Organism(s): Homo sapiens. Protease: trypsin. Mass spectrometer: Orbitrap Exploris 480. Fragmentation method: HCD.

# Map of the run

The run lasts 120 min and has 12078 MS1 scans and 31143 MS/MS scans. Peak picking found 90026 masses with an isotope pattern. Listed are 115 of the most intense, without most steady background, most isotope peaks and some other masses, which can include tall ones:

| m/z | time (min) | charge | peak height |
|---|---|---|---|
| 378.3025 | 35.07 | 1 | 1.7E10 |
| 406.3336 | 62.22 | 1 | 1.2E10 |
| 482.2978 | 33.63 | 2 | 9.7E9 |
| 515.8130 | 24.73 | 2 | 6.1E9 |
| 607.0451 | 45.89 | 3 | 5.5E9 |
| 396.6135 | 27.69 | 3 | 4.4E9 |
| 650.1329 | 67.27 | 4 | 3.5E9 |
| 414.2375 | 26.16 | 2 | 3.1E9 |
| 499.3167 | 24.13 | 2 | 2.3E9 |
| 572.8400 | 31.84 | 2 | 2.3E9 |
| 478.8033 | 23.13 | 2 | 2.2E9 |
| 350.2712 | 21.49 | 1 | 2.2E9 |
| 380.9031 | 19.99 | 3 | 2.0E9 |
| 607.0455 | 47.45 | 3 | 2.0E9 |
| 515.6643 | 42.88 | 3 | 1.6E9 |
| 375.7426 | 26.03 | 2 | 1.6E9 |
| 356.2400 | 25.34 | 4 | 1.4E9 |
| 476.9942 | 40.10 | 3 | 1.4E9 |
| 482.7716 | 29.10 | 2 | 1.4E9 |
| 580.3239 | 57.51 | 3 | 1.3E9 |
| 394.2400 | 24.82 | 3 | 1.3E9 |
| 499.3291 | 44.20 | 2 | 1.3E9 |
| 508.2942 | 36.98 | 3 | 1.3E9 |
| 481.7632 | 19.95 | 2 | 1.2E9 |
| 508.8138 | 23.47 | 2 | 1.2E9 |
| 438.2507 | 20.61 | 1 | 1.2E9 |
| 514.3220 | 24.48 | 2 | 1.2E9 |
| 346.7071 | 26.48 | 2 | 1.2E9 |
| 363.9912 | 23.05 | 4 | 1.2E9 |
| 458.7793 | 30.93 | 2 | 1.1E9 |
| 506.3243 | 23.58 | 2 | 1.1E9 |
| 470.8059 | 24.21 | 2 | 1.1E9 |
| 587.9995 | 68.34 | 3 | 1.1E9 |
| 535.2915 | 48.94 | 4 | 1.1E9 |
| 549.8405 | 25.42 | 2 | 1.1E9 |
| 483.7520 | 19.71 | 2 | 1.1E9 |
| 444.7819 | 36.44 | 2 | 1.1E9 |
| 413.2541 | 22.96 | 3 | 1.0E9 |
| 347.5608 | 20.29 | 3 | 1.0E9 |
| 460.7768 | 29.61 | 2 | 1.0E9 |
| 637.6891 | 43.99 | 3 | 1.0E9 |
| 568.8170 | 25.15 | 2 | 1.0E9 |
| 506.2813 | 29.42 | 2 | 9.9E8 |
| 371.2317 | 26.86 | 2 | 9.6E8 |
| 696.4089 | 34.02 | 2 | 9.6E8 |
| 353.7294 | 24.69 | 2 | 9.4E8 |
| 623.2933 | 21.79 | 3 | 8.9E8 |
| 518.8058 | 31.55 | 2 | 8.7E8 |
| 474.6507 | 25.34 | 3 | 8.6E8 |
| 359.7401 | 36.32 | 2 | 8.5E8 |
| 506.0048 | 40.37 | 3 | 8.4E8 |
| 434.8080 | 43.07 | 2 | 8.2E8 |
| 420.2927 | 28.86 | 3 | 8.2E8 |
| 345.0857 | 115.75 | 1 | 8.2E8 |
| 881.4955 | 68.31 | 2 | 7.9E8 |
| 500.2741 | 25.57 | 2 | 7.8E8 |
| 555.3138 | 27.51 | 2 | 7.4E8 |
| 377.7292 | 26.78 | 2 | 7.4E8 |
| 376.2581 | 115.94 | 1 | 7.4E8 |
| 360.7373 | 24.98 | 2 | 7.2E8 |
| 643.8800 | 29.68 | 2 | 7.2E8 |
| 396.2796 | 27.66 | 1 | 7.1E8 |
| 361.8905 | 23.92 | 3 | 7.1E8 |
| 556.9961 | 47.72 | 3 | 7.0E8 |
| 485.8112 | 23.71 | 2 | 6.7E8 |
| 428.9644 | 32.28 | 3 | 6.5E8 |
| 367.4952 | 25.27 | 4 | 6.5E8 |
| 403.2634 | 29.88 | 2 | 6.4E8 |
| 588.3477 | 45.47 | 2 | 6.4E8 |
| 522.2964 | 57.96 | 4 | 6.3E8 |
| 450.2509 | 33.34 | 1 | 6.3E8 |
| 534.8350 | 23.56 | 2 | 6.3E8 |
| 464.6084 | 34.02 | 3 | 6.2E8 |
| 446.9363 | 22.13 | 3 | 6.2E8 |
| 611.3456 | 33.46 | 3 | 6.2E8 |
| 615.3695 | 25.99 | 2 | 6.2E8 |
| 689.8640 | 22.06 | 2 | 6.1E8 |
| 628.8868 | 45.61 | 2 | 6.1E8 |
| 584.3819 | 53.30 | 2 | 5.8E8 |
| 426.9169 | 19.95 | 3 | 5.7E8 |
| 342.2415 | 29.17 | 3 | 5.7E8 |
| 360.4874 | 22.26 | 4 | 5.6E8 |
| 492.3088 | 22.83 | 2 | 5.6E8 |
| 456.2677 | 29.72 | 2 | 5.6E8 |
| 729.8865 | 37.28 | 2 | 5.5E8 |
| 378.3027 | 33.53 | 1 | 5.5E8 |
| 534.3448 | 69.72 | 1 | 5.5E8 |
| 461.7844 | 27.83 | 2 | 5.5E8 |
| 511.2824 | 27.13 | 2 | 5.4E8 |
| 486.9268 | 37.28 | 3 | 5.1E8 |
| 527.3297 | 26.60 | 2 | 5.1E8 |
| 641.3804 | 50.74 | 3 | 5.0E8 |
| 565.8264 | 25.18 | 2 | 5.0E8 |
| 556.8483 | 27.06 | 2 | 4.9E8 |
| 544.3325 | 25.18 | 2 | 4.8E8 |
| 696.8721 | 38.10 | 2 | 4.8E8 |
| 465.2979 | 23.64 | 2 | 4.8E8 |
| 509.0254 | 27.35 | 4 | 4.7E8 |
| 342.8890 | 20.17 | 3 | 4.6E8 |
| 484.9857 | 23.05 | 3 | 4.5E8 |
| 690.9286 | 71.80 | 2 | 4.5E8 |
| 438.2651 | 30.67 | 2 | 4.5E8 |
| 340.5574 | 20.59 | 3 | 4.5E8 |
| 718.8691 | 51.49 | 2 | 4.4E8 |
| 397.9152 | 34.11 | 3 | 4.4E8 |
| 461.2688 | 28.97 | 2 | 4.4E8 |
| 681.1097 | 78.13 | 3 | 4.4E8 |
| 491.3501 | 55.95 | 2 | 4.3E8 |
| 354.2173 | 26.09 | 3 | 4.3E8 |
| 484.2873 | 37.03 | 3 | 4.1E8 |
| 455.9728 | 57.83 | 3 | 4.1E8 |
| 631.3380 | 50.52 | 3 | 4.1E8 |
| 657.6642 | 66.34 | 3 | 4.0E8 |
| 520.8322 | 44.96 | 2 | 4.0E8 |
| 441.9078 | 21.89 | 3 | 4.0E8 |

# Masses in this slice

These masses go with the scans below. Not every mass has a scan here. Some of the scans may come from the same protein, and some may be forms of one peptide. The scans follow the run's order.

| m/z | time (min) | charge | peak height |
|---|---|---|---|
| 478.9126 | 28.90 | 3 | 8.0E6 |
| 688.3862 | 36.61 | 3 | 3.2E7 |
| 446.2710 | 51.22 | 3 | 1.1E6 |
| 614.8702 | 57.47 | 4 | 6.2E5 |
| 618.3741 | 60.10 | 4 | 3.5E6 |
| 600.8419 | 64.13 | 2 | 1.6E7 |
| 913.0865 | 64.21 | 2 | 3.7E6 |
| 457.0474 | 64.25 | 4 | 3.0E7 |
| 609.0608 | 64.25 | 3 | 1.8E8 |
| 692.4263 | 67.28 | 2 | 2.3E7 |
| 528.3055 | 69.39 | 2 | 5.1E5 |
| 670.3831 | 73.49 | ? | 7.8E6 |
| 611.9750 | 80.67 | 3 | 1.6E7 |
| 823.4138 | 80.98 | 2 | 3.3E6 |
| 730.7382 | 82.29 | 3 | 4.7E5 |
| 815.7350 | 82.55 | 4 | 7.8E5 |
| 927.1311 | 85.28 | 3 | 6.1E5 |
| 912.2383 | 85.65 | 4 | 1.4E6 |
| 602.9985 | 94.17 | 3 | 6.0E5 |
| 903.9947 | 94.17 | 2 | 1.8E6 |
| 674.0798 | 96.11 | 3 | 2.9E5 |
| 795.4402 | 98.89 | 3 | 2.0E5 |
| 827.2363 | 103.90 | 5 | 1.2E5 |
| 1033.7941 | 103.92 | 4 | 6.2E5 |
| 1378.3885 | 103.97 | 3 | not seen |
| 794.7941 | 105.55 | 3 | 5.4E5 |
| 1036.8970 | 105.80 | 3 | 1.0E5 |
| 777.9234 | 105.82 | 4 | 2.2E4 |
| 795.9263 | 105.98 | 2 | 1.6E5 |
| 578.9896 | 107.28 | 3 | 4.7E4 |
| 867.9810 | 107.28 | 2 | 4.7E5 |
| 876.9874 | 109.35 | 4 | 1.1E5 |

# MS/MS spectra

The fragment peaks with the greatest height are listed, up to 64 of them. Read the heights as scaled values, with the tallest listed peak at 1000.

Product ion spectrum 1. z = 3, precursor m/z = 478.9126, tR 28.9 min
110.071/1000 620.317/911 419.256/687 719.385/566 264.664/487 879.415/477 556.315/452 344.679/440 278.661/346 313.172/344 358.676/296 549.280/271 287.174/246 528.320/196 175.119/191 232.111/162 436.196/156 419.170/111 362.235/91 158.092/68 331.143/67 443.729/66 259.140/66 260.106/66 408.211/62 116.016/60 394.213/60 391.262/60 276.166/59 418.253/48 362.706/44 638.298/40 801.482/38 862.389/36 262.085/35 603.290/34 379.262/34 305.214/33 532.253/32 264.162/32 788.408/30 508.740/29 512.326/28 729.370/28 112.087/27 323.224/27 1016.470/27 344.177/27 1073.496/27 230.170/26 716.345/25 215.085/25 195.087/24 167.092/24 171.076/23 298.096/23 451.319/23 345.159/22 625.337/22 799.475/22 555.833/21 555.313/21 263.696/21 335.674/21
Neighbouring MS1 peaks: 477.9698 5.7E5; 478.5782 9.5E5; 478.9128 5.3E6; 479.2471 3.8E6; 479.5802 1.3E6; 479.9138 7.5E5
Fragment assignments:
175.12 → y1 +R
276.17 → y2 +T
436.20 → y3 +C[+57.0215]
549.28 → y4 +L
620.32 → y5 +A
719.39 → y6 +V
879.42 → y7 +C[+57.0215]
1016.47 → y8 +H
508.74 → y8++
1073.50 → y9 +G
362.24 → b1 +[+304.2071]-G
419.26 → b2 +G
556.32 → b3 +H
278.66 → b3++
716.35 → b4 +C[+57.0215]
358.68 → b4++
408.21 → b5++ +V
443.73 → b6++ +A
158.09 → y1-NH3
259.14 → y2-NH3
419.17 → y3-NH3
532.25 → y4-NH3
603.29 → y5-NH3
862.39 → y7-NH3
391.26 → a2
528.32 → a3
167.09 → internal GH-CO
195.09 → internal GH
232.11 → internal C[+57.0215]V-CO
260.11 → internal C[+57.0215]V
262.09 → internal C[+57.0215]T
298.10 → internal HC[+57.0215]
331.14 → internal C[+57.0215]VA
345.16 → internal ALC[+57.0215]
110.07 → imm H
112.09 → imm R-NH3
305.21 → cleaved tag
Possible identities:
#1 [+304.2071]-GGHC[+57.0215]VALC[+57.0215]TR - 99%

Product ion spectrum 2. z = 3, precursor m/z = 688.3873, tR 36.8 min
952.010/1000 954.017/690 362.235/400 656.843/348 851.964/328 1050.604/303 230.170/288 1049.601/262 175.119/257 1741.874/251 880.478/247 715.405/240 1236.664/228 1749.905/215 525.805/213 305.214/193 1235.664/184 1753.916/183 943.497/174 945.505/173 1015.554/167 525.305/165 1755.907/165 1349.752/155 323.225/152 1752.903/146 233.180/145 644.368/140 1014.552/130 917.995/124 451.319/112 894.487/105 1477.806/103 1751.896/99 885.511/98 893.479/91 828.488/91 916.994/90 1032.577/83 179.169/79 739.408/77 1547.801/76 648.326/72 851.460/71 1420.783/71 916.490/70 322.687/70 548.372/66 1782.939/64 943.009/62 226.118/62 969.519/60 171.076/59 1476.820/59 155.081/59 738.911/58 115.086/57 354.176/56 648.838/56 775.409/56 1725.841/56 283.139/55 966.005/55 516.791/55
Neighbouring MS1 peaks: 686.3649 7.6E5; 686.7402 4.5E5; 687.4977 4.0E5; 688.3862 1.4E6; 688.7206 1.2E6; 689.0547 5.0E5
Fragment assignments:
175.12 → y1 +R
1049.60 → y7
525.31 → y7++
1235.66 → y9 +GE
1476.82 → y12 +GAL
738.91 → y12++
851.46 → y14++ +PQ
362.24 → b1 +[+304.2071]-G
644.37 → b4 +PQG
715.41 → b5 +A
828.49 → b6 +L
885.51 → b7 +G
1014.55 → b8 +E
1032.58 → y7-NH3
516.79 → y7-NH3++
283.14 → internal PQG
354.18 → internal PQGA
305.21 → cleaved tag
525.81 → y7++ iso1
739.41 → y12++ iso1
1050.60 → y7 iso1
1236.66 → y9 iso1
Possible identities:
#1 [+304.2071]-GPQGALGEP[+15.9949]GK[+304.2071]QGSR - 70%

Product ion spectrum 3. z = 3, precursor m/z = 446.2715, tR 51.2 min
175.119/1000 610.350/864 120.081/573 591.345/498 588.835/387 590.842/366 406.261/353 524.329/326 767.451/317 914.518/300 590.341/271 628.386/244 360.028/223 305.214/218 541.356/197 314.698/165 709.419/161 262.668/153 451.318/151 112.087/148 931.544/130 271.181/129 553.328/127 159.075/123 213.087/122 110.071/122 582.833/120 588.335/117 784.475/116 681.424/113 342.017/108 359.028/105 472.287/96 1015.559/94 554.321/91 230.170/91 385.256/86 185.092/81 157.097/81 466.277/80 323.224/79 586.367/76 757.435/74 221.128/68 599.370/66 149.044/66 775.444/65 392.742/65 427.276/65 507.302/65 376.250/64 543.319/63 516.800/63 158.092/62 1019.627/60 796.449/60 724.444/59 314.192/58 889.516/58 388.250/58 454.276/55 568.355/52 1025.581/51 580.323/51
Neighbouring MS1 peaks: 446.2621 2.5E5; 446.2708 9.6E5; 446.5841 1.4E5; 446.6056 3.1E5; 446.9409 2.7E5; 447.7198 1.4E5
Fragment assignments:
175.12 → y1 +R
541.36 → y4 +PLR
271.18 → y4++
628.39 → y5 +S
314.70 → y5++
784.48 → y7 +GV
392.74 → y7++
931.54 → y8 +F
466.28 → y8++
406.26 → b1 +[+304.2071]-T
553.33 → b2 +F
610.35 → b3 +G
709.42 → b4 +V
796.45 → b5 +S
158.09 → y1-NH3
314.19 → y2-NH3
427.28 → y3-NH3
524.33 → y4-NH3
262.67 → y4-NH3++
767.45 → y7-NH3
914.52 → y8-NH3
681.42 → a4
157.10 → internal GV
185.09 → internal SP
454.28 → internal SPLR
112.09 → imm R-NH3
120.08 → imm F
305.21 → cleaved tag
Possible identities:
#1 [+304.2071]-TFGVSPLRR - 99%

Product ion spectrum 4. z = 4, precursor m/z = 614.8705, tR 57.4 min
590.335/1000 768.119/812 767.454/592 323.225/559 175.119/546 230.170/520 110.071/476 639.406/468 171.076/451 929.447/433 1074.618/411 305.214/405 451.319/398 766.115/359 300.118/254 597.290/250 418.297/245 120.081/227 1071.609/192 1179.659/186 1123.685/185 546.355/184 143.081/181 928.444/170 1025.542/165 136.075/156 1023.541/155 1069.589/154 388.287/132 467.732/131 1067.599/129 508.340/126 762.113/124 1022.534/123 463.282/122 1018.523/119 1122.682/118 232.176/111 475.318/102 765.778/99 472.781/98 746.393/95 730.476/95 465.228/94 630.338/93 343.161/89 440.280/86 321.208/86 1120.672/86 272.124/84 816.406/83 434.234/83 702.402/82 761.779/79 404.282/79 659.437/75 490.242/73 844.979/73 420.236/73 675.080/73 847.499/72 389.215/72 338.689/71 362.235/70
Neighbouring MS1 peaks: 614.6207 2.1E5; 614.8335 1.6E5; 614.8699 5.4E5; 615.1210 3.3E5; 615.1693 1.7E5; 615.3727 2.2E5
Fragment assignments:
175.12 → y1 +R
434.23 → y4 +TGT
1179.66 → y8
590.34 → y8++
418.30 → b1 +[+304.2071]-L
475.32 → b2 +G
546.36 → b3 +A
659.44 → b4 +I
730.48 → b5 +A
639.41 → b7++ +K[+304.2071]D
675.08 → b11+++
305.21 → cleaved tag
Possible identities:
#1 [+304.2071]-LGAIAK[+304.2071]DPK[+304.2071]SETGTR - 99%

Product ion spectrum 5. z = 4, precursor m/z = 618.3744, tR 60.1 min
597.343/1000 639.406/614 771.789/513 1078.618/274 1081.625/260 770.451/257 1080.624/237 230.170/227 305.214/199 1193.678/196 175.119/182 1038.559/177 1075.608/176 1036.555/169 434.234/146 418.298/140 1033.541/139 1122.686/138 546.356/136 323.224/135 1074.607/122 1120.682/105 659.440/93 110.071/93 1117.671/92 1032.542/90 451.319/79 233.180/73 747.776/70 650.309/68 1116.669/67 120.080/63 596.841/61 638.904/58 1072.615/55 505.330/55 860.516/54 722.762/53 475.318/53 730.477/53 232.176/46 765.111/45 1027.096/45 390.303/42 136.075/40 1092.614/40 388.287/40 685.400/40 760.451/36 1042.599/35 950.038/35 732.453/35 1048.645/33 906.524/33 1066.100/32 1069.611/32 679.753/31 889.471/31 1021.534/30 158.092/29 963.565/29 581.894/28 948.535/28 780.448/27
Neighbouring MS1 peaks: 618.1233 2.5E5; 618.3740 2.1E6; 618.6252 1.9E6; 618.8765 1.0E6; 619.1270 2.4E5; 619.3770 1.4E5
Against scan 4, the neutral mass is about 14.02 Da heavier. Recurring here: that scan's b1, b2, b3, b4, b5, b7++, y1 and y4. Moved by the same mass, divided by the ion's charge: scan 4's b11+++ to 679.75, y8 to 1193.68, y8++ to 597.34.
Fragment assignments:
175.12 → y1 +R
434.23 → y4 +TGT
1193.68 → y8
597.34 → y8++
906.52 → y11++ +AK[+304.2071]D
1027.10 → y14++ +GAI
418.30 → b1 +[+304.2071]-L
475.32 → b2 +G
546.36 → b3 +A
659.44 → b4 +I
730.48 → b5 +A
581.89 → b6++ +K[+304.2071]
639.41 → b7++ +D
679.75 → b11+++
158.09 → y1-NH3
1078.62 → y7-H2O
390.30 → a1
732.45 → internal IAK[+304.2071]D
760.45 → internal PK[+304.2071]SE[+14.0157]
305.21 → cleaved tag
Possible identities:
#1 [+304.2071]-LGAIAK[+304.2071]DPK[+304.2071]SE[+14.0157]TGTR - 60%

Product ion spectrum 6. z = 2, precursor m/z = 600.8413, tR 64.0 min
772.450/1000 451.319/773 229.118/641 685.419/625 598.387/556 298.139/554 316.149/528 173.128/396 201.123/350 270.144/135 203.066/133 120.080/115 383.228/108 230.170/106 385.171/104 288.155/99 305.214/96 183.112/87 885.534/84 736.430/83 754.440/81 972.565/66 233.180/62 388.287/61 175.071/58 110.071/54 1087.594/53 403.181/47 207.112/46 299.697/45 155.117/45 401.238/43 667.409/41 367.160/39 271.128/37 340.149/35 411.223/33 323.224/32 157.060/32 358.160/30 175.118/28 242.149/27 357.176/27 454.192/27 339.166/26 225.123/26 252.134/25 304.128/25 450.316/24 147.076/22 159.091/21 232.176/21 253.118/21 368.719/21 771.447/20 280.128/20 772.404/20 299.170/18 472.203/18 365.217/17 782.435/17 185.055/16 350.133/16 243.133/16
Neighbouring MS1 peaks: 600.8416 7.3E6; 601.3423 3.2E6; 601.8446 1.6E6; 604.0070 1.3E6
Fragment assignments:
451.32 → y1 +K[+304.2071]
598.39 → y2 +F
685.42 → y3 +S
772.45 → y4 +S
885.53 → y5 +L
972.57 → y6 +S
1087.59 → y7 +D
229.12 → b2 +ID
316.15 → b3 +S
667.41 → y3-H2O
754.44 → y4-H2O
298.14 → b3-H2O
411.22 → b4-H2O
201.12 → a2
288.16 → a3
147.08 → internal SS-CO
157.06 → internal SS-H2O
175.07 → internal SS
185.06 → internal DS-H2O
203.07 → internal DS
403.18 → internal DSLS
120.08 → imm F
305.21 → cleaved tag
Possible identities:
#1 IDSLSSFK[+304.2071] - 99%

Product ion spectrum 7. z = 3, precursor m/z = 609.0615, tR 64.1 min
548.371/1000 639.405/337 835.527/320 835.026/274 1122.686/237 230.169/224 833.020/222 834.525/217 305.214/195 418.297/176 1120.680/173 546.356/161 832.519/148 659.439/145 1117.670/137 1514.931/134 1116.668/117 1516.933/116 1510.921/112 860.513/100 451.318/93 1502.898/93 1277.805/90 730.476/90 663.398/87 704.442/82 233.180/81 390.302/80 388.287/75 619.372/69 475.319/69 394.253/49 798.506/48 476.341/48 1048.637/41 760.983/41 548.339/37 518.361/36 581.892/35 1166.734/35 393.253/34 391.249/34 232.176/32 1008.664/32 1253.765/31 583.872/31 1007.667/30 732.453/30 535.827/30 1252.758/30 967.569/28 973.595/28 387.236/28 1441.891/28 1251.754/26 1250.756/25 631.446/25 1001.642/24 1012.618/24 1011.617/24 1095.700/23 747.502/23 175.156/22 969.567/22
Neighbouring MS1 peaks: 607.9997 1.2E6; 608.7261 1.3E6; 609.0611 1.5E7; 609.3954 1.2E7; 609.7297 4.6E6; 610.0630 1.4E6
Compared with scan 4, the neutral mass is about 631.29 Da lighter. Recurring here: that scan's b1, b2, b3, b4, b5 and b7++. Moved by the same mass: that scan's y8 to 548.37 (y2 here).
Fragment assignments:
451.32 → y1 +K[+304.2071]
548.37 → y2 +P
663.40 → y3 +D
1095.70 → y4 +K[+304.2071]
1166.73 → y5 +A
583.87 → y5++
704.44 → y8++ +GAI
418.30 → b1 +[+304.2071]-L
475.32 → b2 +G
546.36 → b3 +A
659.44 → b4 +I
730.48 → b5 +A
581.89 → b6++ +K[+304.2071]
1277.81 → b7 +D
639.41 → b7++
390.30 → a1
518.36 → a3
631.45 → a4
619.37 → internal AK[+304.2071]D
732.45 → internal IAK[+304.2071]D
305.21 → cleaved tag
Possible identities:
#1 [+304.2071]-LGAIAK[+304.2071]DPK[+304.2071] - 99%

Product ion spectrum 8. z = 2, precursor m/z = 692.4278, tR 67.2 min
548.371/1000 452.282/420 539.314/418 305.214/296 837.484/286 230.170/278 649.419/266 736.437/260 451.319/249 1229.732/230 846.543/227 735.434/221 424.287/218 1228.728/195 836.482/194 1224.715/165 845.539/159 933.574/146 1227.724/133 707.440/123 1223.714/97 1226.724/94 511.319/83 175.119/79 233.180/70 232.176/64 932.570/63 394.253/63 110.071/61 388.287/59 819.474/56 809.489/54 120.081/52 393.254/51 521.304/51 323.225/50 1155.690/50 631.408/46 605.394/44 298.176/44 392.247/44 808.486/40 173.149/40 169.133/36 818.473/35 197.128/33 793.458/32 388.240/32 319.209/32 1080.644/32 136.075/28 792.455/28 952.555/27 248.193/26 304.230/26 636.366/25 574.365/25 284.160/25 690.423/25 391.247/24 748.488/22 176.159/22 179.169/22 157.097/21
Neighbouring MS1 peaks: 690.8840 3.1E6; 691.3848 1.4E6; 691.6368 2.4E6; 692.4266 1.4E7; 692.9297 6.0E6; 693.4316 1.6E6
Fragment assignments:
451.32 → y1 +K[+304.2071]
548.37 → y2 +P
649.42 → y3 +T
748.49 → y4 +V
845.54 → y5 +P
932.57 → y6 +S
452.28 → b1 +[+304.2071]-F
539.31 → b2 +S
636.37 → b3 +P
735.43 → b4 +V
836.48 → b5 +T
631.41 → y3-H2O
521.30 → b2-H2O
818.47 → b5-H2O
424.29 → a1
511.32 → a2
707.44 → a4
808.49 → a5
169.13 → internal PV-CO
197.13 → internal PV
284.16 → internal SPV
298.18 → internal PVT
120.08 → imm F
305.21 → cleaved tag
Possible identities:
#1 [+304.2071]-FSPVTPK[+304.2071] - 99%

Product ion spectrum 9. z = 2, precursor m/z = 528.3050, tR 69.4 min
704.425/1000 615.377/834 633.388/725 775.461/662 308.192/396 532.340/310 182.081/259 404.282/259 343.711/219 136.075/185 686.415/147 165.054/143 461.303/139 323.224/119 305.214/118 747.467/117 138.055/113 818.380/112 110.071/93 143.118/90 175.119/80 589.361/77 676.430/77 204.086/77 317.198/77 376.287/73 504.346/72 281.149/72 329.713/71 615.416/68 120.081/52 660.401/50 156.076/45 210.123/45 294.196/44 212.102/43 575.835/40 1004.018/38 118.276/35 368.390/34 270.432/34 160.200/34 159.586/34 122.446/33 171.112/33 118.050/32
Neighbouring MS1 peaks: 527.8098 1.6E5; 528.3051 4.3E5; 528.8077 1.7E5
Fragment assignments:
182.08 → y1 +Y
281.15 → y2 +V
404.28 → b1 +[+304.2071]-V
461.30 → b2 +G
532.34 → b3 +A
633.39 → b4 +T
704.43 → b5 +A
775.46 → b6 +A
615.38 → b4-H2O
686.42 → b5-H2O
376.29 → a1
504.35 → a3
676.43 → a5
747.47 → a6
143.12 → internal AV-CO
171.11 → internal AV
136.08 → imm Y
305.21 → cleaved tag
Possible identities:
#1 [+304.2071]-VGATAAVY - 99%

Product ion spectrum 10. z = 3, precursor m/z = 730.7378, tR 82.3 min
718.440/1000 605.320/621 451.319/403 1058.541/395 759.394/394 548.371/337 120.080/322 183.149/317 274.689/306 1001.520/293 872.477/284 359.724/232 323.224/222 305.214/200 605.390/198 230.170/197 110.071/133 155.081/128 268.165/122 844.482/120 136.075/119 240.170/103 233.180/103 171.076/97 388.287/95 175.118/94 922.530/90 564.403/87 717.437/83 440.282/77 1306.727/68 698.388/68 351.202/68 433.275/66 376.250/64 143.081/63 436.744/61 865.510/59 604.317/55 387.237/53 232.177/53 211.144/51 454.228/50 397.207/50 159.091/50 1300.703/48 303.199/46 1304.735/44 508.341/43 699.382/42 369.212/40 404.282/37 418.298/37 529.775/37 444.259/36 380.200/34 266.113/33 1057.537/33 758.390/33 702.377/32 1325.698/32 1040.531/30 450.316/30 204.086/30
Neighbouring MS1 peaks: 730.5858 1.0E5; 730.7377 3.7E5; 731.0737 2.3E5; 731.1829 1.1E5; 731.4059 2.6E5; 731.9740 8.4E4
Fragment assignments:
451.32 → y1 +K[+304.2071]
548.37 → y2 +P
274.69 → y2++
605.39 → y3 +G
303.20 → y3++
718.44 → y4 +P[+15.9949]
359.72 → y4++
865.51 → y5 +F
922.53 → y6 +G
433.28 → b1 +[+304.2071]-Q
605.32 → b3 +GD
702.38 → b4 +P
759.39 → b5 +G
872.48 → b6 +I
1001.52 → b7 +E
1058.54 → b8 +G
1325.70 → b11 +PIG
1040.53 → b8-H2O
844.48 → a6
143.08 → internal P[+15.9949]G-CO
155.08 → internal PG
171.08 → internal P[+15.9949]G
183.15 → internal PI-CO
211.14 → internal PI
268.17 → internal PGI
397.21 → internal PGIE
454.23 → internal PGIEG
120.08 → imm F
305.21 → cleaved tag
Possible identities:
#1 [+304.2071]-QGDPGIEGPIGFP[+15.9949]GPK[+304.2071] - 90%

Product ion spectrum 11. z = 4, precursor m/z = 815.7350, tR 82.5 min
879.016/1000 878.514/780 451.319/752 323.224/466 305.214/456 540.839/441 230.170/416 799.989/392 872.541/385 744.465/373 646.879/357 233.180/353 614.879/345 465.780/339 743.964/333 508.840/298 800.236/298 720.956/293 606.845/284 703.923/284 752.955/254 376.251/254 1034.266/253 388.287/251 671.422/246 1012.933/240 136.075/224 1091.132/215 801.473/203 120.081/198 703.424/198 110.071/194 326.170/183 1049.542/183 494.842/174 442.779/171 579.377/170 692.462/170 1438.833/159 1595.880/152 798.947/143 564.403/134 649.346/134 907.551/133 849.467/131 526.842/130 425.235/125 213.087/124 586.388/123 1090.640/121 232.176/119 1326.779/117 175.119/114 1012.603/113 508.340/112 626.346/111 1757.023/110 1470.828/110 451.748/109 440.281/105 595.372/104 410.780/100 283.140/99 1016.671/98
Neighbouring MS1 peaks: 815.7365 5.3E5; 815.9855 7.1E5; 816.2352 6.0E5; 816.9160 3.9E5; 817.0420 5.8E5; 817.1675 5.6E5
Fragment assignments:
451.32 → y1 +K[+304.2071]
579.38 → y2 +Q
692.46 → y3 +L
907.55 → y5 +SQ
743.96 → y7++ +FK[+304.2071]
442.78 → b2++ +[+304.2071]-M[+15.9949]K[+304.2071]
540.84 → b4++ +PV
646.88 → b6++ +PD
703.42 → b7++ +L
752.96 → b8++ +V
1016.67 → b4-CH4SO
326.17 → internal PDL
120.08 → imm F
305.21 → cleaved tag
703.92 → b7++ iso1
744.47 → y7++ iso1
Possible identities:
#1 [+304.2071]-M[+15.9949]K[+304.2071]PVPDLVPGNFK[+304.2071]SQLQK[+304.2071] as its M+1 isotope - 90%

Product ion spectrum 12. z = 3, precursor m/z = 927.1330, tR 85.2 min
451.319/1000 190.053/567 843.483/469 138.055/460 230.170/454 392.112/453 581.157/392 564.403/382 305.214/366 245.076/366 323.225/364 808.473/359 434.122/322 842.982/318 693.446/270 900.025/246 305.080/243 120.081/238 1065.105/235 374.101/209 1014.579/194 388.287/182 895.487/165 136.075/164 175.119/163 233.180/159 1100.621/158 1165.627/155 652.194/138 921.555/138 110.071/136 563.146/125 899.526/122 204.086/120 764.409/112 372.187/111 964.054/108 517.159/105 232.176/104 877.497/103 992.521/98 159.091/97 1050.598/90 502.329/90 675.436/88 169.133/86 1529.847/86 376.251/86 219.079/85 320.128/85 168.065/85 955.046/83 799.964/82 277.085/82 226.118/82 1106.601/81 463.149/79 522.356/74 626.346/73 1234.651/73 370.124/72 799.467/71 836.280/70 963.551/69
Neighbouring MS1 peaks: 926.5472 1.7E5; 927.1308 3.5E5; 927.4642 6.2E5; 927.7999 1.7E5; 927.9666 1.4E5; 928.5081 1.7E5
Fragment assignments:
451.32 → y1 +K[+304.2071]
564.40 → y2 +L
693.45 → y3 +E
808.47 → y4 +D
921.56 → y5 +L
1050.60 → y6 +E
1165.63 → y7 +D
799.47 → y8++ +K[+304.2071]
842.98 → y9++ +S
899.53 → y10++ +I
963.55 → y11++ +Q
190.05 → b1 +[+42.0106]-M[+15.9949]
305.08 → b2 +D
434.12 → b3 +E
581.16 → b4 +M[+15.9949]
652.19 → b5 +A
675.44 → y3-H2O
955.05 → y11-NH3++
370.12 → b3-CH4SO
517.16 → b4-CH4SO
563.15 → b4-H2O
836.28 → b7-H2O
277.09 → a2
219.08 → internal M[+15.9949]A
245.08 → internal DE
320.13 → internal M[+15.9949]AT
374.10 → internal DEM[+15.9949]-H2O
392.11 → internal DEM[+15.9949]
463.15 → internal DEM[+15.9949]A
764.41 → internal SK[+304.2071]DE
305.21 → cleaved tag
799.96 → y8++ iso1
843.48 → y9++ iso1
900.03 → y10++ iso1
964.05 → y11++ iso1
Possible identities:
#1 [+42.0106]-M[+15.9949]DEM[+15.9949]ATTQISK[+304.2071]DELDELK[+304.2071] - 99%

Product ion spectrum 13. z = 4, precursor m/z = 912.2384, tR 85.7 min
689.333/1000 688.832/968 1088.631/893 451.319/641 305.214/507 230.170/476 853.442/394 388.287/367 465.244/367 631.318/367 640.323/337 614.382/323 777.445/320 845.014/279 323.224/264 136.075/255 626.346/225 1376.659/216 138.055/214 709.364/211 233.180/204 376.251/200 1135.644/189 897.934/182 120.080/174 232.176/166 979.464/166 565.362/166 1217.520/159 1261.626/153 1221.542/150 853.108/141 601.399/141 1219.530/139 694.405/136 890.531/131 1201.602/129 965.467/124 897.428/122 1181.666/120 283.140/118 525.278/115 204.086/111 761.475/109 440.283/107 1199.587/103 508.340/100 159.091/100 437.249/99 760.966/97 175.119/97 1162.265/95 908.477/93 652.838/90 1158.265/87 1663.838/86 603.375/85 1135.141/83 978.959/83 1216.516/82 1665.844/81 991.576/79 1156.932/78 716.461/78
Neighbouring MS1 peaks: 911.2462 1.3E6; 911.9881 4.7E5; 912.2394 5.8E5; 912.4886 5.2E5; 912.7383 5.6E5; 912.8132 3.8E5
Fragment assignments:
451.32 → y1 +K[+304.2071]
614.38 → y2 +Y
777.45 → y3 +Y
890.53 → y4 +L
991.58 → y5 +T
1088.63 → y6 +P
760.97 → y7++ +K[+304.2071]
845.01 → y9++ +PA
1135.14 → y14++
465.24 → b1 +[+304.2071]-C[+57.0215]
709.36 → b3 +PF
525.28 → b6++ +PSR
1261.63 → b8 +PD
631.32 → b8++
1376.66 → b9 +N[+0.9840]
688.83 → b9++
897.43 → b13++
978.96 → b14++ +Y
853.11 → b17+++ +PAK[+304.2071]
437.25 → a1
601.40 → internal PAK[+304.2071]
120.08 → imm F
136.08 → imm Y
305.21 → cleaved tag
689.33 → b9++ iso1
853.44 → b17+++ iso1
897.93 → b13++ iso1
979.46 → b14++ iso1
1135.64 → y14++ iso1
Possible identities:
#1 [+304.2071]-C[+57.0215]PFPSRPDN[+0.9840]GFVNYPAK[+304.2071]PTLYYK[+304.2071] as its M+1 isotope - 90%

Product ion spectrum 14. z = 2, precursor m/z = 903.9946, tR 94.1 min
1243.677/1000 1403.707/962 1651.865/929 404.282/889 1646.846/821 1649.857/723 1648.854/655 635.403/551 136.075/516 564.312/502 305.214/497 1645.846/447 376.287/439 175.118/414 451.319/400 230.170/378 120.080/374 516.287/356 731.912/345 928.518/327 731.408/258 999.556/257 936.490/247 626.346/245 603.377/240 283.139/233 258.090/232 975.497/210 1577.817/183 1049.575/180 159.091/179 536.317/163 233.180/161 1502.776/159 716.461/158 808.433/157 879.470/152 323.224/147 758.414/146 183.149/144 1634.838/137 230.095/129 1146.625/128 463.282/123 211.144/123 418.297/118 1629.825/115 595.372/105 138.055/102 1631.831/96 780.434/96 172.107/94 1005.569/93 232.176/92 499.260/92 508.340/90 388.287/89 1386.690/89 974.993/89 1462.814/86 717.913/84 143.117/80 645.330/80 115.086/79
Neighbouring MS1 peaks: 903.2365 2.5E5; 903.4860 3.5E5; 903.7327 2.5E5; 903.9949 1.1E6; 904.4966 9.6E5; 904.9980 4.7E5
Fragment assignments:
175.12 → y1 +R
516.29 → y5
645.33 → y6 +E
758.41 → y7 +L
928.52 → y9 +GI
999.56 → y10 +A
1146.63 → y11 +F
1243.68 → y12 +P
1403.71 → y13 +C[+57.0215]
404.28 → b1 +[+304.2071]-V
564.31 → b2 +C[+57.0215]
808.43 → b4 +PF
879.47 → b5 +A
936.49 → b6 +G
1049.58 → b7 +I
499.26 → y5-NH3
1386.69 → y13-NH3
376.29 → a1
536.32 → a2
780.43 → a4
120.08 → imm F
305.21 → cleaved tag
Possible identities:
#1 [+304.2071]-VC[+57.0215]PFAGILENGAVR - 99%

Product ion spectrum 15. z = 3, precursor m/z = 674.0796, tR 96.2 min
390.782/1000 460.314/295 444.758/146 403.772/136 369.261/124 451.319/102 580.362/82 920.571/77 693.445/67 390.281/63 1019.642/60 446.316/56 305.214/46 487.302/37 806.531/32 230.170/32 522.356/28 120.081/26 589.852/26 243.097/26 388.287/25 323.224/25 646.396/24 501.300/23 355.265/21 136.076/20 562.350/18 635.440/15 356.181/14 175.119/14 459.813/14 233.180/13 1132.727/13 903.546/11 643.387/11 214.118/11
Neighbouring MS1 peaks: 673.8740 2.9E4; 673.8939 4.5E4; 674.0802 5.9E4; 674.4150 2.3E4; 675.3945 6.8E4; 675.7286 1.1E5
Fragment assignments:
451.32 → y1 +K[+304.2071]
580.36 → y2 +E
693.45 → y3 +I
806.53 → y4 +L
403.77 → y4++
920.57 → y5 +N
1019.64 → y6 +V
1132.73 → y7 +L
369.26 → b1++ +[+304.2071]-K[+304.2071]
444.76 → b2++ +C[+47.9847]
501.30 → b3++ +L
562.35 → y2-H2O
903.55 → y5-NH3
305.21 → cleaved tag
Possible identities:
#1 [+304.2071]-K[+304.2071]C[+47.9847]LVNLIEK[+304.2071] - 90%

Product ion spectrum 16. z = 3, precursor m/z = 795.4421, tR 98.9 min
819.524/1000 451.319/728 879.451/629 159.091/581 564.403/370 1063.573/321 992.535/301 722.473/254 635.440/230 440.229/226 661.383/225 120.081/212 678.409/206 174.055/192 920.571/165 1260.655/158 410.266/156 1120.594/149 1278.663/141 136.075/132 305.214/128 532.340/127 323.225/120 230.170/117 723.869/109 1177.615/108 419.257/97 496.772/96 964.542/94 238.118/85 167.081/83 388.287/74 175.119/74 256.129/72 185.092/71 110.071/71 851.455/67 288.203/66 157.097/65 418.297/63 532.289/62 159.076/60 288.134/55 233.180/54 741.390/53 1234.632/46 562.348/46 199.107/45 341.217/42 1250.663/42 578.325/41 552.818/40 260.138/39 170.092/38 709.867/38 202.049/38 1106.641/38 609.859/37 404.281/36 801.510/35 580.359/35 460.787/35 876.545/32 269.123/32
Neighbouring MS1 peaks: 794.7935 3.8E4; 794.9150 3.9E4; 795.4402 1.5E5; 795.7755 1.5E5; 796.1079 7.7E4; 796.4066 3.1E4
Fragment assignments:
451.32 → y1 +K[+304.2071]
564.40 → y2 +L
635.44 → y3 +A
722.47 → y4 +S
819.52 → y5 +P
410.27 → y5++
920.57 → y6 +T
460.79 → y6++
1106.64 → y7 +W
419.26 → b1 +[+304.2071]-N
532.34 → b2 +L
661.38 → b3 +E
879.45 → b4 +W[+31.9898]
992.54 → b5 +I
1063.57 → b6 +A
1120.59 → b7 +G
1177.62 → b8 +G
1278.66 → b9 +T
801.51 → y5-H2O
1260.66 → b9-H2O
851.46 → a4
964.54 → a5
1250.66 → a9
157.10 → internal PS-CO
159.08 → internal GT
167.08 → internal PS-H2O
185.09 → internal PS
199.11 → internal TP
238.12 → internal PSA-H2O
256.13 → internal PSA
260.14 → internal TW-CO
288.13 → internal TW
159.09 → imm W
305.21 → cleaved tag
Possible identities:
#1 [+304.2071]-NLEW[+31.9898]IAGGTWTPSALK[+304.2071] - 90%

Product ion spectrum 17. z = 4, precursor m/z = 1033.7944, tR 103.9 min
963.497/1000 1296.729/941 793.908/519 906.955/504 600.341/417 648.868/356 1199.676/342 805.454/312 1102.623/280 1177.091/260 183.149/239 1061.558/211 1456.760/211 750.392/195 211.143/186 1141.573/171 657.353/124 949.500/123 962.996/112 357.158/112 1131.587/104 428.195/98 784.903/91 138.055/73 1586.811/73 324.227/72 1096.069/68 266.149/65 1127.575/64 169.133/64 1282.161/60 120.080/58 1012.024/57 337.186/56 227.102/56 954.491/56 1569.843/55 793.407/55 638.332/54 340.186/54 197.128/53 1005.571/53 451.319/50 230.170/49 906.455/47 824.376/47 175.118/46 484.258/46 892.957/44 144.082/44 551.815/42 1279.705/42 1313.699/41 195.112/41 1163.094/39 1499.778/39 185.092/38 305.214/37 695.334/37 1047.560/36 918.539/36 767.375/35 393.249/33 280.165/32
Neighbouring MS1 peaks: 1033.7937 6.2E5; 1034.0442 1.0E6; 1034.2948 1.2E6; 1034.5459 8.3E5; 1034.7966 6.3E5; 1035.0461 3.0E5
Fragment assignments:
175.12 → y1 +R
805.45 → y7
918.54 → y8 +I
1005.57 → y9 +S
1102.62 → y10 +P
551.82 → y10++
1199.68 → y11 +P
600.34 → y11++
1296.73 → y12 +P
648.87 → y12++
1456.76 → y13 +C[+57.0215]
1569.84 → y14 +I
695.33 → b3 +[+304.2071]-C[+57.0215]TE
824.38 → b4 +E
1313.70 → b6 +GK[+304.2071]
657.35 → b6++
1499.78 → b7 +W
750.39 → b7++
1586.81 → b8 +S
793.91 → b8++
906.96 → b10++ +PE
963.50 → b11++ +L
1012.02 → b12++ +P
1061.56 → b13++ +V
1141.57 → b14++ +C[+57.0215]
1177.09 → b15++ +A
1282.16 → b17++ +PI
1279.71 → y12-NH3
784.90 → b8-H2O++
954.49 → b11-H2O++
169.13 → internal PV-CO
183.15 → internal LP-CO
185.09 → internal SP
195.11 → internal PP
197.13 → internal PV
211.14 → internal LP
227.10 → internal PE
324.23 → internal PII
340.19 → internal PEL
357.16 → internal PVC[+57.0215]
428.20 → internal PVC[+57.0215]A
484.26 → internal PIIC[+57.0215]
638.33 → internal PVC[+57.0215]API
120.08 → imm F
305.21 → cleaved tag
Possible identities:
#1 [+304.2071]-C[+57.0215]TEEGK[+304.2071]WSPELPVC[+57.0215]APIIC[+57.0215]PPPSIPTFATLR - 99%

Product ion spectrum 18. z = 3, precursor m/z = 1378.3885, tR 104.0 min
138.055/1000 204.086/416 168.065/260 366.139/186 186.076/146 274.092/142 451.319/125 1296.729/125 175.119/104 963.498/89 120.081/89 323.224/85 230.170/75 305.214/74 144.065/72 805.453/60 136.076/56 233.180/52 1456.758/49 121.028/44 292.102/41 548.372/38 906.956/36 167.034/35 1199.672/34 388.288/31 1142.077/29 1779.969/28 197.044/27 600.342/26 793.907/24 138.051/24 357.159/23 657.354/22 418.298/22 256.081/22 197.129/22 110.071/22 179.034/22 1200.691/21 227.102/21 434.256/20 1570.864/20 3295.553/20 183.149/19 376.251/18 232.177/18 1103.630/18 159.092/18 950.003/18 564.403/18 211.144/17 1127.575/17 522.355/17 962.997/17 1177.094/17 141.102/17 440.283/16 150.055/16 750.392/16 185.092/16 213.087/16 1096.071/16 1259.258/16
Fragment assignments:
175.12 → y1 +R
805.45 → y7
1199.67 → y11
600.34 → y11++
1296.73 → y12 +P
1456.76 → y13 +C[+57.0215]
1779.97 → y16 +PII
657.35 → b6++
750.39 → b7++ +W
793.91 → b8++ +S
906.96 → b10++ +PE
963.50 → b11++ +L
1177.09 → b15++
120.08 → imm F
159.09 → imm W
305.21 → cleaved tag
Possible identities:
#1 [+304.2071]-C[+57.0215]TEEGK[+304.2071]WSPELPVC[+57.0215]APIIC[+57.0215]PPPSIPTFATLR as its M+1 isotope - 90%

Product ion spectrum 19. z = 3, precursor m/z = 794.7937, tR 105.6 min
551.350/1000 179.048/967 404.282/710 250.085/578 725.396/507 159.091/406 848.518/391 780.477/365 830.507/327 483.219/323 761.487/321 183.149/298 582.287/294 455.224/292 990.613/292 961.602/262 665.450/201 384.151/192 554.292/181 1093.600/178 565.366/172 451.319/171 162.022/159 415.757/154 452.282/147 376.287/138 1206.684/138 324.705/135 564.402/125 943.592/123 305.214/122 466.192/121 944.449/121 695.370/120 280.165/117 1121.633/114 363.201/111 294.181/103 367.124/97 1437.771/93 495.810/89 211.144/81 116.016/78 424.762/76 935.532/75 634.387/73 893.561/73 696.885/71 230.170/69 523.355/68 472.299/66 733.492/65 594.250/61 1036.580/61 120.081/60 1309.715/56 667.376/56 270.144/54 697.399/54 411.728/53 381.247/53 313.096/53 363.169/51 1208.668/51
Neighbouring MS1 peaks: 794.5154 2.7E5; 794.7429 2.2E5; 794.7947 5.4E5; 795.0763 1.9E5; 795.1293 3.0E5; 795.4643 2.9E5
Fragment assignments:
451.32 → y1 +K[+304.2071]
564.40 → y2 +L
665.45 → y3 +T
780.48 → y4 +N[+0.9840]
893.56 → y5 +I
990.61 → y6 +P
495.81 → y6++
452.28 → b1 +[+304.2071]-F
565.37 → b2 +I
725.40 → b3 +C[+57.0215]
935.53 → b5 +PL
1036.58 → b6 +T
1093.60 → b7 +G
1206.68 → b8 +L
697.40 → a3
120.08 → imm F
159.09 → imm W
305.21 → cleaved tag
Possible identities:
#1 [+304.2071]-FIC[+57.0215]PLTGLWPIN[+0.9840]TLK[+304.2071] - 99%

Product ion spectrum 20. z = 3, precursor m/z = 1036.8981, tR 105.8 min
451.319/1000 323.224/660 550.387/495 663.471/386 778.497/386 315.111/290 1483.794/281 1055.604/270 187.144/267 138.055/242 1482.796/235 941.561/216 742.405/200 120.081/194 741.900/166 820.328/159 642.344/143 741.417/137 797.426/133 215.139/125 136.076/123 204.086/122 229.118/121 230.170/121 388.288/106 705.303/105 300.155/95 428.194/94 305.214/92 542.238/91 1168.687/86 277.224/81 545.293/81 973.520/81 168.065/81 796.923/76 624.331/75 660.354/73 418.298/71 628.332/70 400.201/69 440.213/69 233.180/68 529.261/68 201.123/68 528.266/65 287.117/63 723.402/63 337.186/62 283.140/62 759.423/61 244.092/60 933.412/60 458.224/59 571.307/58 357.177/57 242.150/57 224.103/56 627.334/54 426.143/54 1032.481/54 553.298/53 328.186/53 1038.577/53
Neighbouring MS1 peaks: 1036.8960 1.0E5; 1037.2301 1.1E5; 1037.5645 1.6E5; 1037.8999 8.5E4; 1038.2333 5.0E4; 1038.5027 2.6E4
Fragment assignments:
451.32 → y1 +K[+304.2071]
550.39 → y2 +V
663.47 → y3 +L
778.50 → y4 +D
941.56 → y5 +Y
1055.60 → y6 +N
1168.69 → y7 +I
1482.80 → y10 +PGC[+57.0215]
741.90 → y10++
215.14 → b2 +TI
660.35 → b7
759.42 → b8 +V
973.52 → b10 +VD
1038.58 → y6-NH3
796.92 → y11-H2O++
458.22 → b5-H2O
571.31 → b6-H2O
642.34 → b7-H2O
741.42 → b8-H2O
187.14 → a2
201.12 → internal IS
229.12 → internal DL
242.15 → internal IQ
283.14 → internal QPG
300.16 → internal IDA
315.11 → internal PGC[+57.0215]
328.19 → internal VDL
428.19 → internal PGC[+57.0215]I
542.24 → internal PGC[+57.0215]IN
705.30 → internal PGC[+57.0215]INY
136.08 → imm Y
305.21 → cleaved tag
742.41 → y10++ iso1
797.43 → y11-H2O++ iso1
1483.79 → y10 iso1
Possible identities:
#1 TISSSLAVVDLIDAIQPGC[+57.0215]INYDLVK[+304.2071] - 90%

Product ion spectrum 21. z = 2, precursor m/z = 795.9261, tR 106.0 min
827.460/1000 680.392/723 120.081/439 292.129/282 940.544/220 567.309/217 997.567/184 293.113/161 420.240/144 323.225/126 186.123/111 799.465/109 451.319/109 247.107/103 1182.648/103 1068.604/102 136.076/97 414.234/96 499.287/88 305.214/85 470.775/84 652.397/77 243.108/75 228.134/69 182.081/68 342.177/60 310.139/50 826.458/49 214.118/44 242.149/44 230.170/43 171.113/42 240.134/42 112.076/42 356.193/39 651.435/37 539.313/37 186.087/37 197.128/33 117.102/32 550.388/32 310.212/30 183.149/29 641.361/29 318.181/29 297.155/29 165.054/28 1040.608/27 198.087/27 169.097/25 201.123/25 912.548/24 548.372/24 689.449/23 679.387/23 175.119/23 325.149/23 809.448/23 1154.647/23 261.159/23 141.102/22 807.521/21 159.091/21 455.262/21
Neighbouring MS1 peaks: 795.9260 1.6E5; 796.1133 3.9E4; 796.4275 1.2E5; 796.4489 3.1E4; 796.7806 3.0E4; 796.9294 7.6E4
Fragment assignments:
182.08 → y1 +Y
310.14 → y2 +Q
420.24 → b1 +[+304.2071]-D
567.31 → b2 +F
680.39 → b3 +L
827.46 → b4 +F
940.54 → b5 +L
997.57 → b6 +G
1068.60 → b7 +A
1182.65 → b8 +N
292.13 → y2-H2O
293.11 → y2-NH3
809.45 → b4-H2O
539.31 → a2
652.40 → a3
799.47 → a4
912.55 → a5
1040.61 → a7
1154.65 → a8
171.11 → internal LG
186.09 → internal AN
186.12 → internal NV-CO
214.12 → internal NV
228.13 → internal VQ
242.15 → internal LGA
243.11 → internal GAN
261.16 → internal FL
318.18 → internal FLG
342.18 → internal NVQ
356.19 → internal LGAN
120.08 → imm F
136.08 → imm Y
305.21 → cleaved tag
Possible identities:
#1 [+304.2071]-DFLFLGANVQY - 99%

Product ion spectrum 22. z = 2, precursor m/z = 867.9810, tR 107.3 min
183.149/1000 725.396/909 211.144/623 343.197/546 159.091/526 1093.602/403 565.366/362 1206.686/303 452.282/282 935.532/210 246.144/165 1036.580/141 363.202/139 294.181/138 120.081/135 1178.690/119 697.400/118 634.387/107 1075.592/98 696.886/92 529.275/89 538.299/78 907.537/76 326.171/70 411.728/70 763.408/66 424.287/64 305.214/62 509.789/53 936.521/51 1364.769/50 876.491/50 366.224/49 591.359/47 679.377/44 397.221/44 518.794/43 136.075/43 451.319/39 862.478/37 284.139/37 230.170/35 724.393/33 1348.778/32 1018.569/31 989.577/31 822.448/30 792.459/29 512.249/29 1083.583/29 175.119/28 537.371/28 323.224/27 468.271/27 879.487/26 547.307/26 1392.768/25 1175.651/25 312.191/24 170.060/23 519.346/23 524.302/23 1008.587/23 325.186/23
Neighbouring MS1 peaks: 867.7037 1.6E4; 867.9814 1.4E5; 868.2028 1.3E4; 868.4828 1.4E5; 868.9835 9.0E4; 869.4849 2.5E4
Relative to scan 19, the neutral mass is about 647.41 Da lighter. The peaks in common include that scan's b1, b2, b3, b5, b6, b7 and b8. Moved by the same mass: that scan's y5 to 246.14 (y2 here), y6 to 343.20 (y3 here).
Fragment assignments:
246.14 → y2 +IN
343.20 → y3 +P
529.28 → y4 +W
452.28 → b1 +[+304.2071]-F
565.37 → b2 +I
725.40 → b3 +C[+57.0215]
822.45 → b4 +P
935.53 → b5 +L
1036.58 → b6 +T
1093.60 → b7 +G
1206.69 → b8 +L
1392.77 → b9 +W
325.19 → y3-H2O
326.17 → y3-NH3
512.25 → y4-NH3
1018.57 → b6-H2O
1075.59 → b7-H2O
424.29 → a1
537.37 → a2
697.40 → a3
907.54 → a5
1008.59 → a6
1178.69 → a8
1364.77 → a9
183.15 → internal PL-CO
211.14 → internal PL
284.14 → internal WP
294.18 → internal PLT-H2O
312.19 → internal PLT
397.22 → internal LWP
120.08 → imm F
159.09 → imm W
305.21 → cleaved tag
Possible identities:
#1 [+304.2071]-FIC[+57.0215]PLTGLWPIN - 99%

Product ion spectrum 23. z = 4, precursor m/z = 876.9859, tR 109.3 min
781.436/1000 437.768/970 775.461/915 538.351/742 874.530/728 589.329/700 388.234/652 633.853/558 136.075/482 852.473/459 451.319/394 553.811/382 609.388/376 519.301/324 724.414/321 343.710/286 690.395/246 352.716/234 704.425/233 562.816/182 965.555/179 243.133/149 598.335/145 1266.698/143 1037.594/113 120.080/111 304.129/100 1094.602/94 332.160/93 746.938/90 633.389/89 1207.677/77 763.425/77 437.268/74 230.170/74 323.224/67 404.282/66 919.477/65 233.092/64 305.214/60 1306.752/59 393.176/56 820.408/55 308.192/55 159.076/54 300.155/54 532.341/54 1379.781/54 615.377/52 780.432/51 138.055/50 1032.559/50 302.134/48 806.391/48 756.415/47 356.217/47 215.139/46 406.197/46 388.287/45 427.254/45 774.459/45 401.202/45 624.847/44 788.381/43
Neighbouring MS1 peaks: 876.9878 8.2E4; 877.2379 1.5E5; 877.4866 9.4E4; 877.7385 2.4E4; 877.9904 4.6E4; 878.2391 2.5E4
Compared with scan 9, this peptide measures about 2449.32 Da heavier. Recurring here: scan 9's b1, b3, b4, b5 and b6.
Fragment assignments:
451.32 → y1 +K[+304.2071]
538.35 → y2 +S
609.39 → y3 +A
724.41 → y4 +N[+0.9840]
781.44 → y5 +G
852.47 → y6 +A
965.56 → y7 +L
1094.60 → y8 +E
1207.68 → y9 +L
1306.75 → y10 +V
404.28 → b1 +[+304.2071]-V
532.34 → b3 +GA
633.39 → b4 +T
704.43 → b5 +A
775.46 → b6 +A
874.53 → b7 +V
1037.59 → b8 +Y
1266.70 → b11 +SAA
1379.78 → b12 +I
763.43 → y5-H2O
615.38 → b4-H2O
159.08 → internal SA
215.14 → internal LT
243.13 → internal LE
300.16 → internal AEV
302.13 → internal TAE
356.22 → internal ILE
393.18 → internal YSAA
401.20 → internal TAEV
406.20 → internal LEY
427.25 → internal AILE
136.08 → imm Y
305.21 → cleaved tag
Possible identities:
#1 [+304.2071]-VGATAAVYSAAILEYLTAEVLELAGN[+0.9840]ASK[+304.2071] - 99%

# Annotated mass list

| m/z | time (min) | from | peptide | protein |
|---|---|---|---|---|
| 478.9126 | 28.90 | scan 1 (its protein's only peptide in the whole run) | [+304.2071]-GGHC[+57.0215]VALC[+57.0215]TR | PRG2 (rests on one peptide) |
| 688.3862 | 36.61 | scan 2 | [+304.2071]-GPQGALGEP[+15.9949]GK[+304.2071]QGSR (uncertain) | COL6A2, if the peptide is right |
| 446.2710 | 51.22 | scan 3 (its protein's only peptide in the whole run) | [+304.2071]-TFGVSPLRR | KPLCE (rests on one peptide) |
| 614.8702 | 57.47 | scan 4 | [+304.2071]-LGAIAK[+304.2071]DPK[+304.2071]SETGTR | COL6A2 |
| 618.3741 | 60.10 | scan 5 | [+304.2071]-LGAIAK[+304.2071]DPK[+304.2071]SE[+14.0157]TGTR (uncertain) | COL6A2, if the peptide is right |
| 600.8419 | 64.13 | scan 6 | IDSLSSFK[+304.2071] | COL6A2 |
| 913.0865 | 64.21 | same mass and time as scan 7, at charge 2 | [+304.2071]-LGAIAK[+304.2071]DPK[+304.2071] | COL6A2 |
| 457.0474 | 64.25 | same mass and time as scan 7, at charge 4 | [+304.2071]-LGAIAK[+304.2071]DPK[+304.2071] | COL6A2 |
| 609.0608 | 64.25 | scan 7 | [+304.2071]-LGAIAK[+304.2071]DPK[+304.2071] | COL6A2 |
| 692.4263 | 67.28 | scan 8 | [+304.2071]-FSPVTPK[+304.2071] | ZYX |
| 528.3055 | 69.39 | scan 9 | [+304.2071]-VGATAAVY | H2AZ1 (or a close relative) |
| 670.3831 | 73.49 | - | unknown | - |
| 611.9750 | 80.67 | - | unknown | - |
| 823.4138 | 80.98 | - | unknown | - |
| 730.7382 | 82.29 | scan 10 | [+304.2071]-QGDPGIEGPIGFP[+15.9949]GPK[+304.2071] | COL6A2 |
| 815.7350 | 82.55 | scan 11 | [+304.2071]-M[+15.9949]K[+304.2071]PVPDLVPGNFK[+304.2071]SQLQK[+304.2071] as its M+1 isotope | - |
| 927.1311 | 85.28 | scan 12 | [+42.0106]-M[+15.9949]DEM[+15.9949]ATTQISK[+304.2071]DELDELK[+304.2071] | PLS3 |
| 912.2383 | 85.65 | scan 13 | [+304.2071]-C[+57.0215]PFPSRPDN[+0.9840]GFVNYPAK[+304.2071]PTLYYK[+304.2071] as its M+1 isotope | APOH |
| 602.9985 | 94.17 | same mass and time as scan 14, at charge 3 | [+304.2071]-VC[+57.0215]PFAGILENGAVR | APOH |
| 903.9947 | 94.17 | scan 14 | [+304.2071]-VC[+57.0215]PFAGILENGAVR | APOH |
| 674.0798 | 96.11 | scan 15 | [+304.2071]-K[+304.2071]C[+47.9847]LVNLIEK[+304.2071] | CFB |
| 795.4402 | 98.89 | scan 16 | [+304.2071]-NLEW[+31.9898]IAGGTWTPSALK[+304.2071] | COL6A2 |
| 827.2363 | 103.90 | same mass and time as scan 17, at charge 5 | [+304.2071]-C[+57.0215]TEEGK[+304.2071]WSPELPVC[+57.0215]APIIC[+57.0215]PPPSIPTFATLR | APOH |
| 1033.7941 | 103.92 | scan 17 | [+304.2071]-C[+57.0215]TEEGK[+304.2071]WSPELPVC[+57.0215]APIIC[+57.0215]PPPSIPTFATLR | APOH |
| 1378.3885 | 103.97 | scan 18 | [+304.2071]-C[+57.0215]TEEGK[+304.2071]WSPELPVC[+57.0215]APIIC[+57.0215]PPPSIPTFATLR as its M+1 isotope | APOH |
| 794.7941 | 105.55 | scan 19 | [+304.2071]-FIC[+57.0215]PLTGLWPIN[+0.9840]TLK[+304.2071] | APOH |
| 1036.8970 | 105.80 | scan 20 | TISSSLAVVDLIDAIQPGC[+57.0215]INYDLVK[+304.2071] | PLS3 |
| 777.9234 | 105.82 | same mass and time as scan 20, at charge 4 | TISSSLAVVDLIDAIQPGC[+57.0215]INYDLVK[+304.2071] | PLS3 |
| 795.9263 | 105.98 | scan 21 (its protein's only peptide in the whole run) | [+304.2071]-DFLFLGANVQY | LBP (rests on one peptide) |
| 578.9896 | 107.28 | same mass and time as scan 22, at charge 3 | [+304.2071]-FIC[+57.0215]PLTGLWPIN | APOH |
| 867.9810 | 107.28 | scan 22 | [+304.2071]-FIC[+57.0215]PLTGLWPIN | APOH |
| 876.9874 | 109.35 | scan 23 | [+304.2071]-VGATAAVYSAAILEYLTAEVLELAGN[+0.9840]ASK[+304.2071] | H2AZ1 (or a close relative) |

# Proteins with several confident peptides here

- Scans 4, 6, 7, 10 and 16: 5 peptides of Collagen alpha-2(VI) chain (COL6A2, P12110). These scans cover residues 285-300, 645-659, 681-688 and 693-708 of its 1019 residues. Scans 2 and 5 may belong here too.
- Scans 9 and 23: 2 peptides of Histone H2A.Z (H2AZ1, P0C0S5). These scans cover residues 47-75 of its 128 residues. Each could also come from a close relative.
- Scans 12 and 20: 2 peptides of Plastin-3 (PLS3, P13797). These scans cover residues 1-18 and 548-573 of its 630 residues.
- Scans 13, 14, 17, 18, 19 and 22: 5 peptides of Beta-2-glycoprotein 1 (APOH, P02749). These scans cover residues 64-78, 83-96, 124-154 and 205-227 of its 345 residues.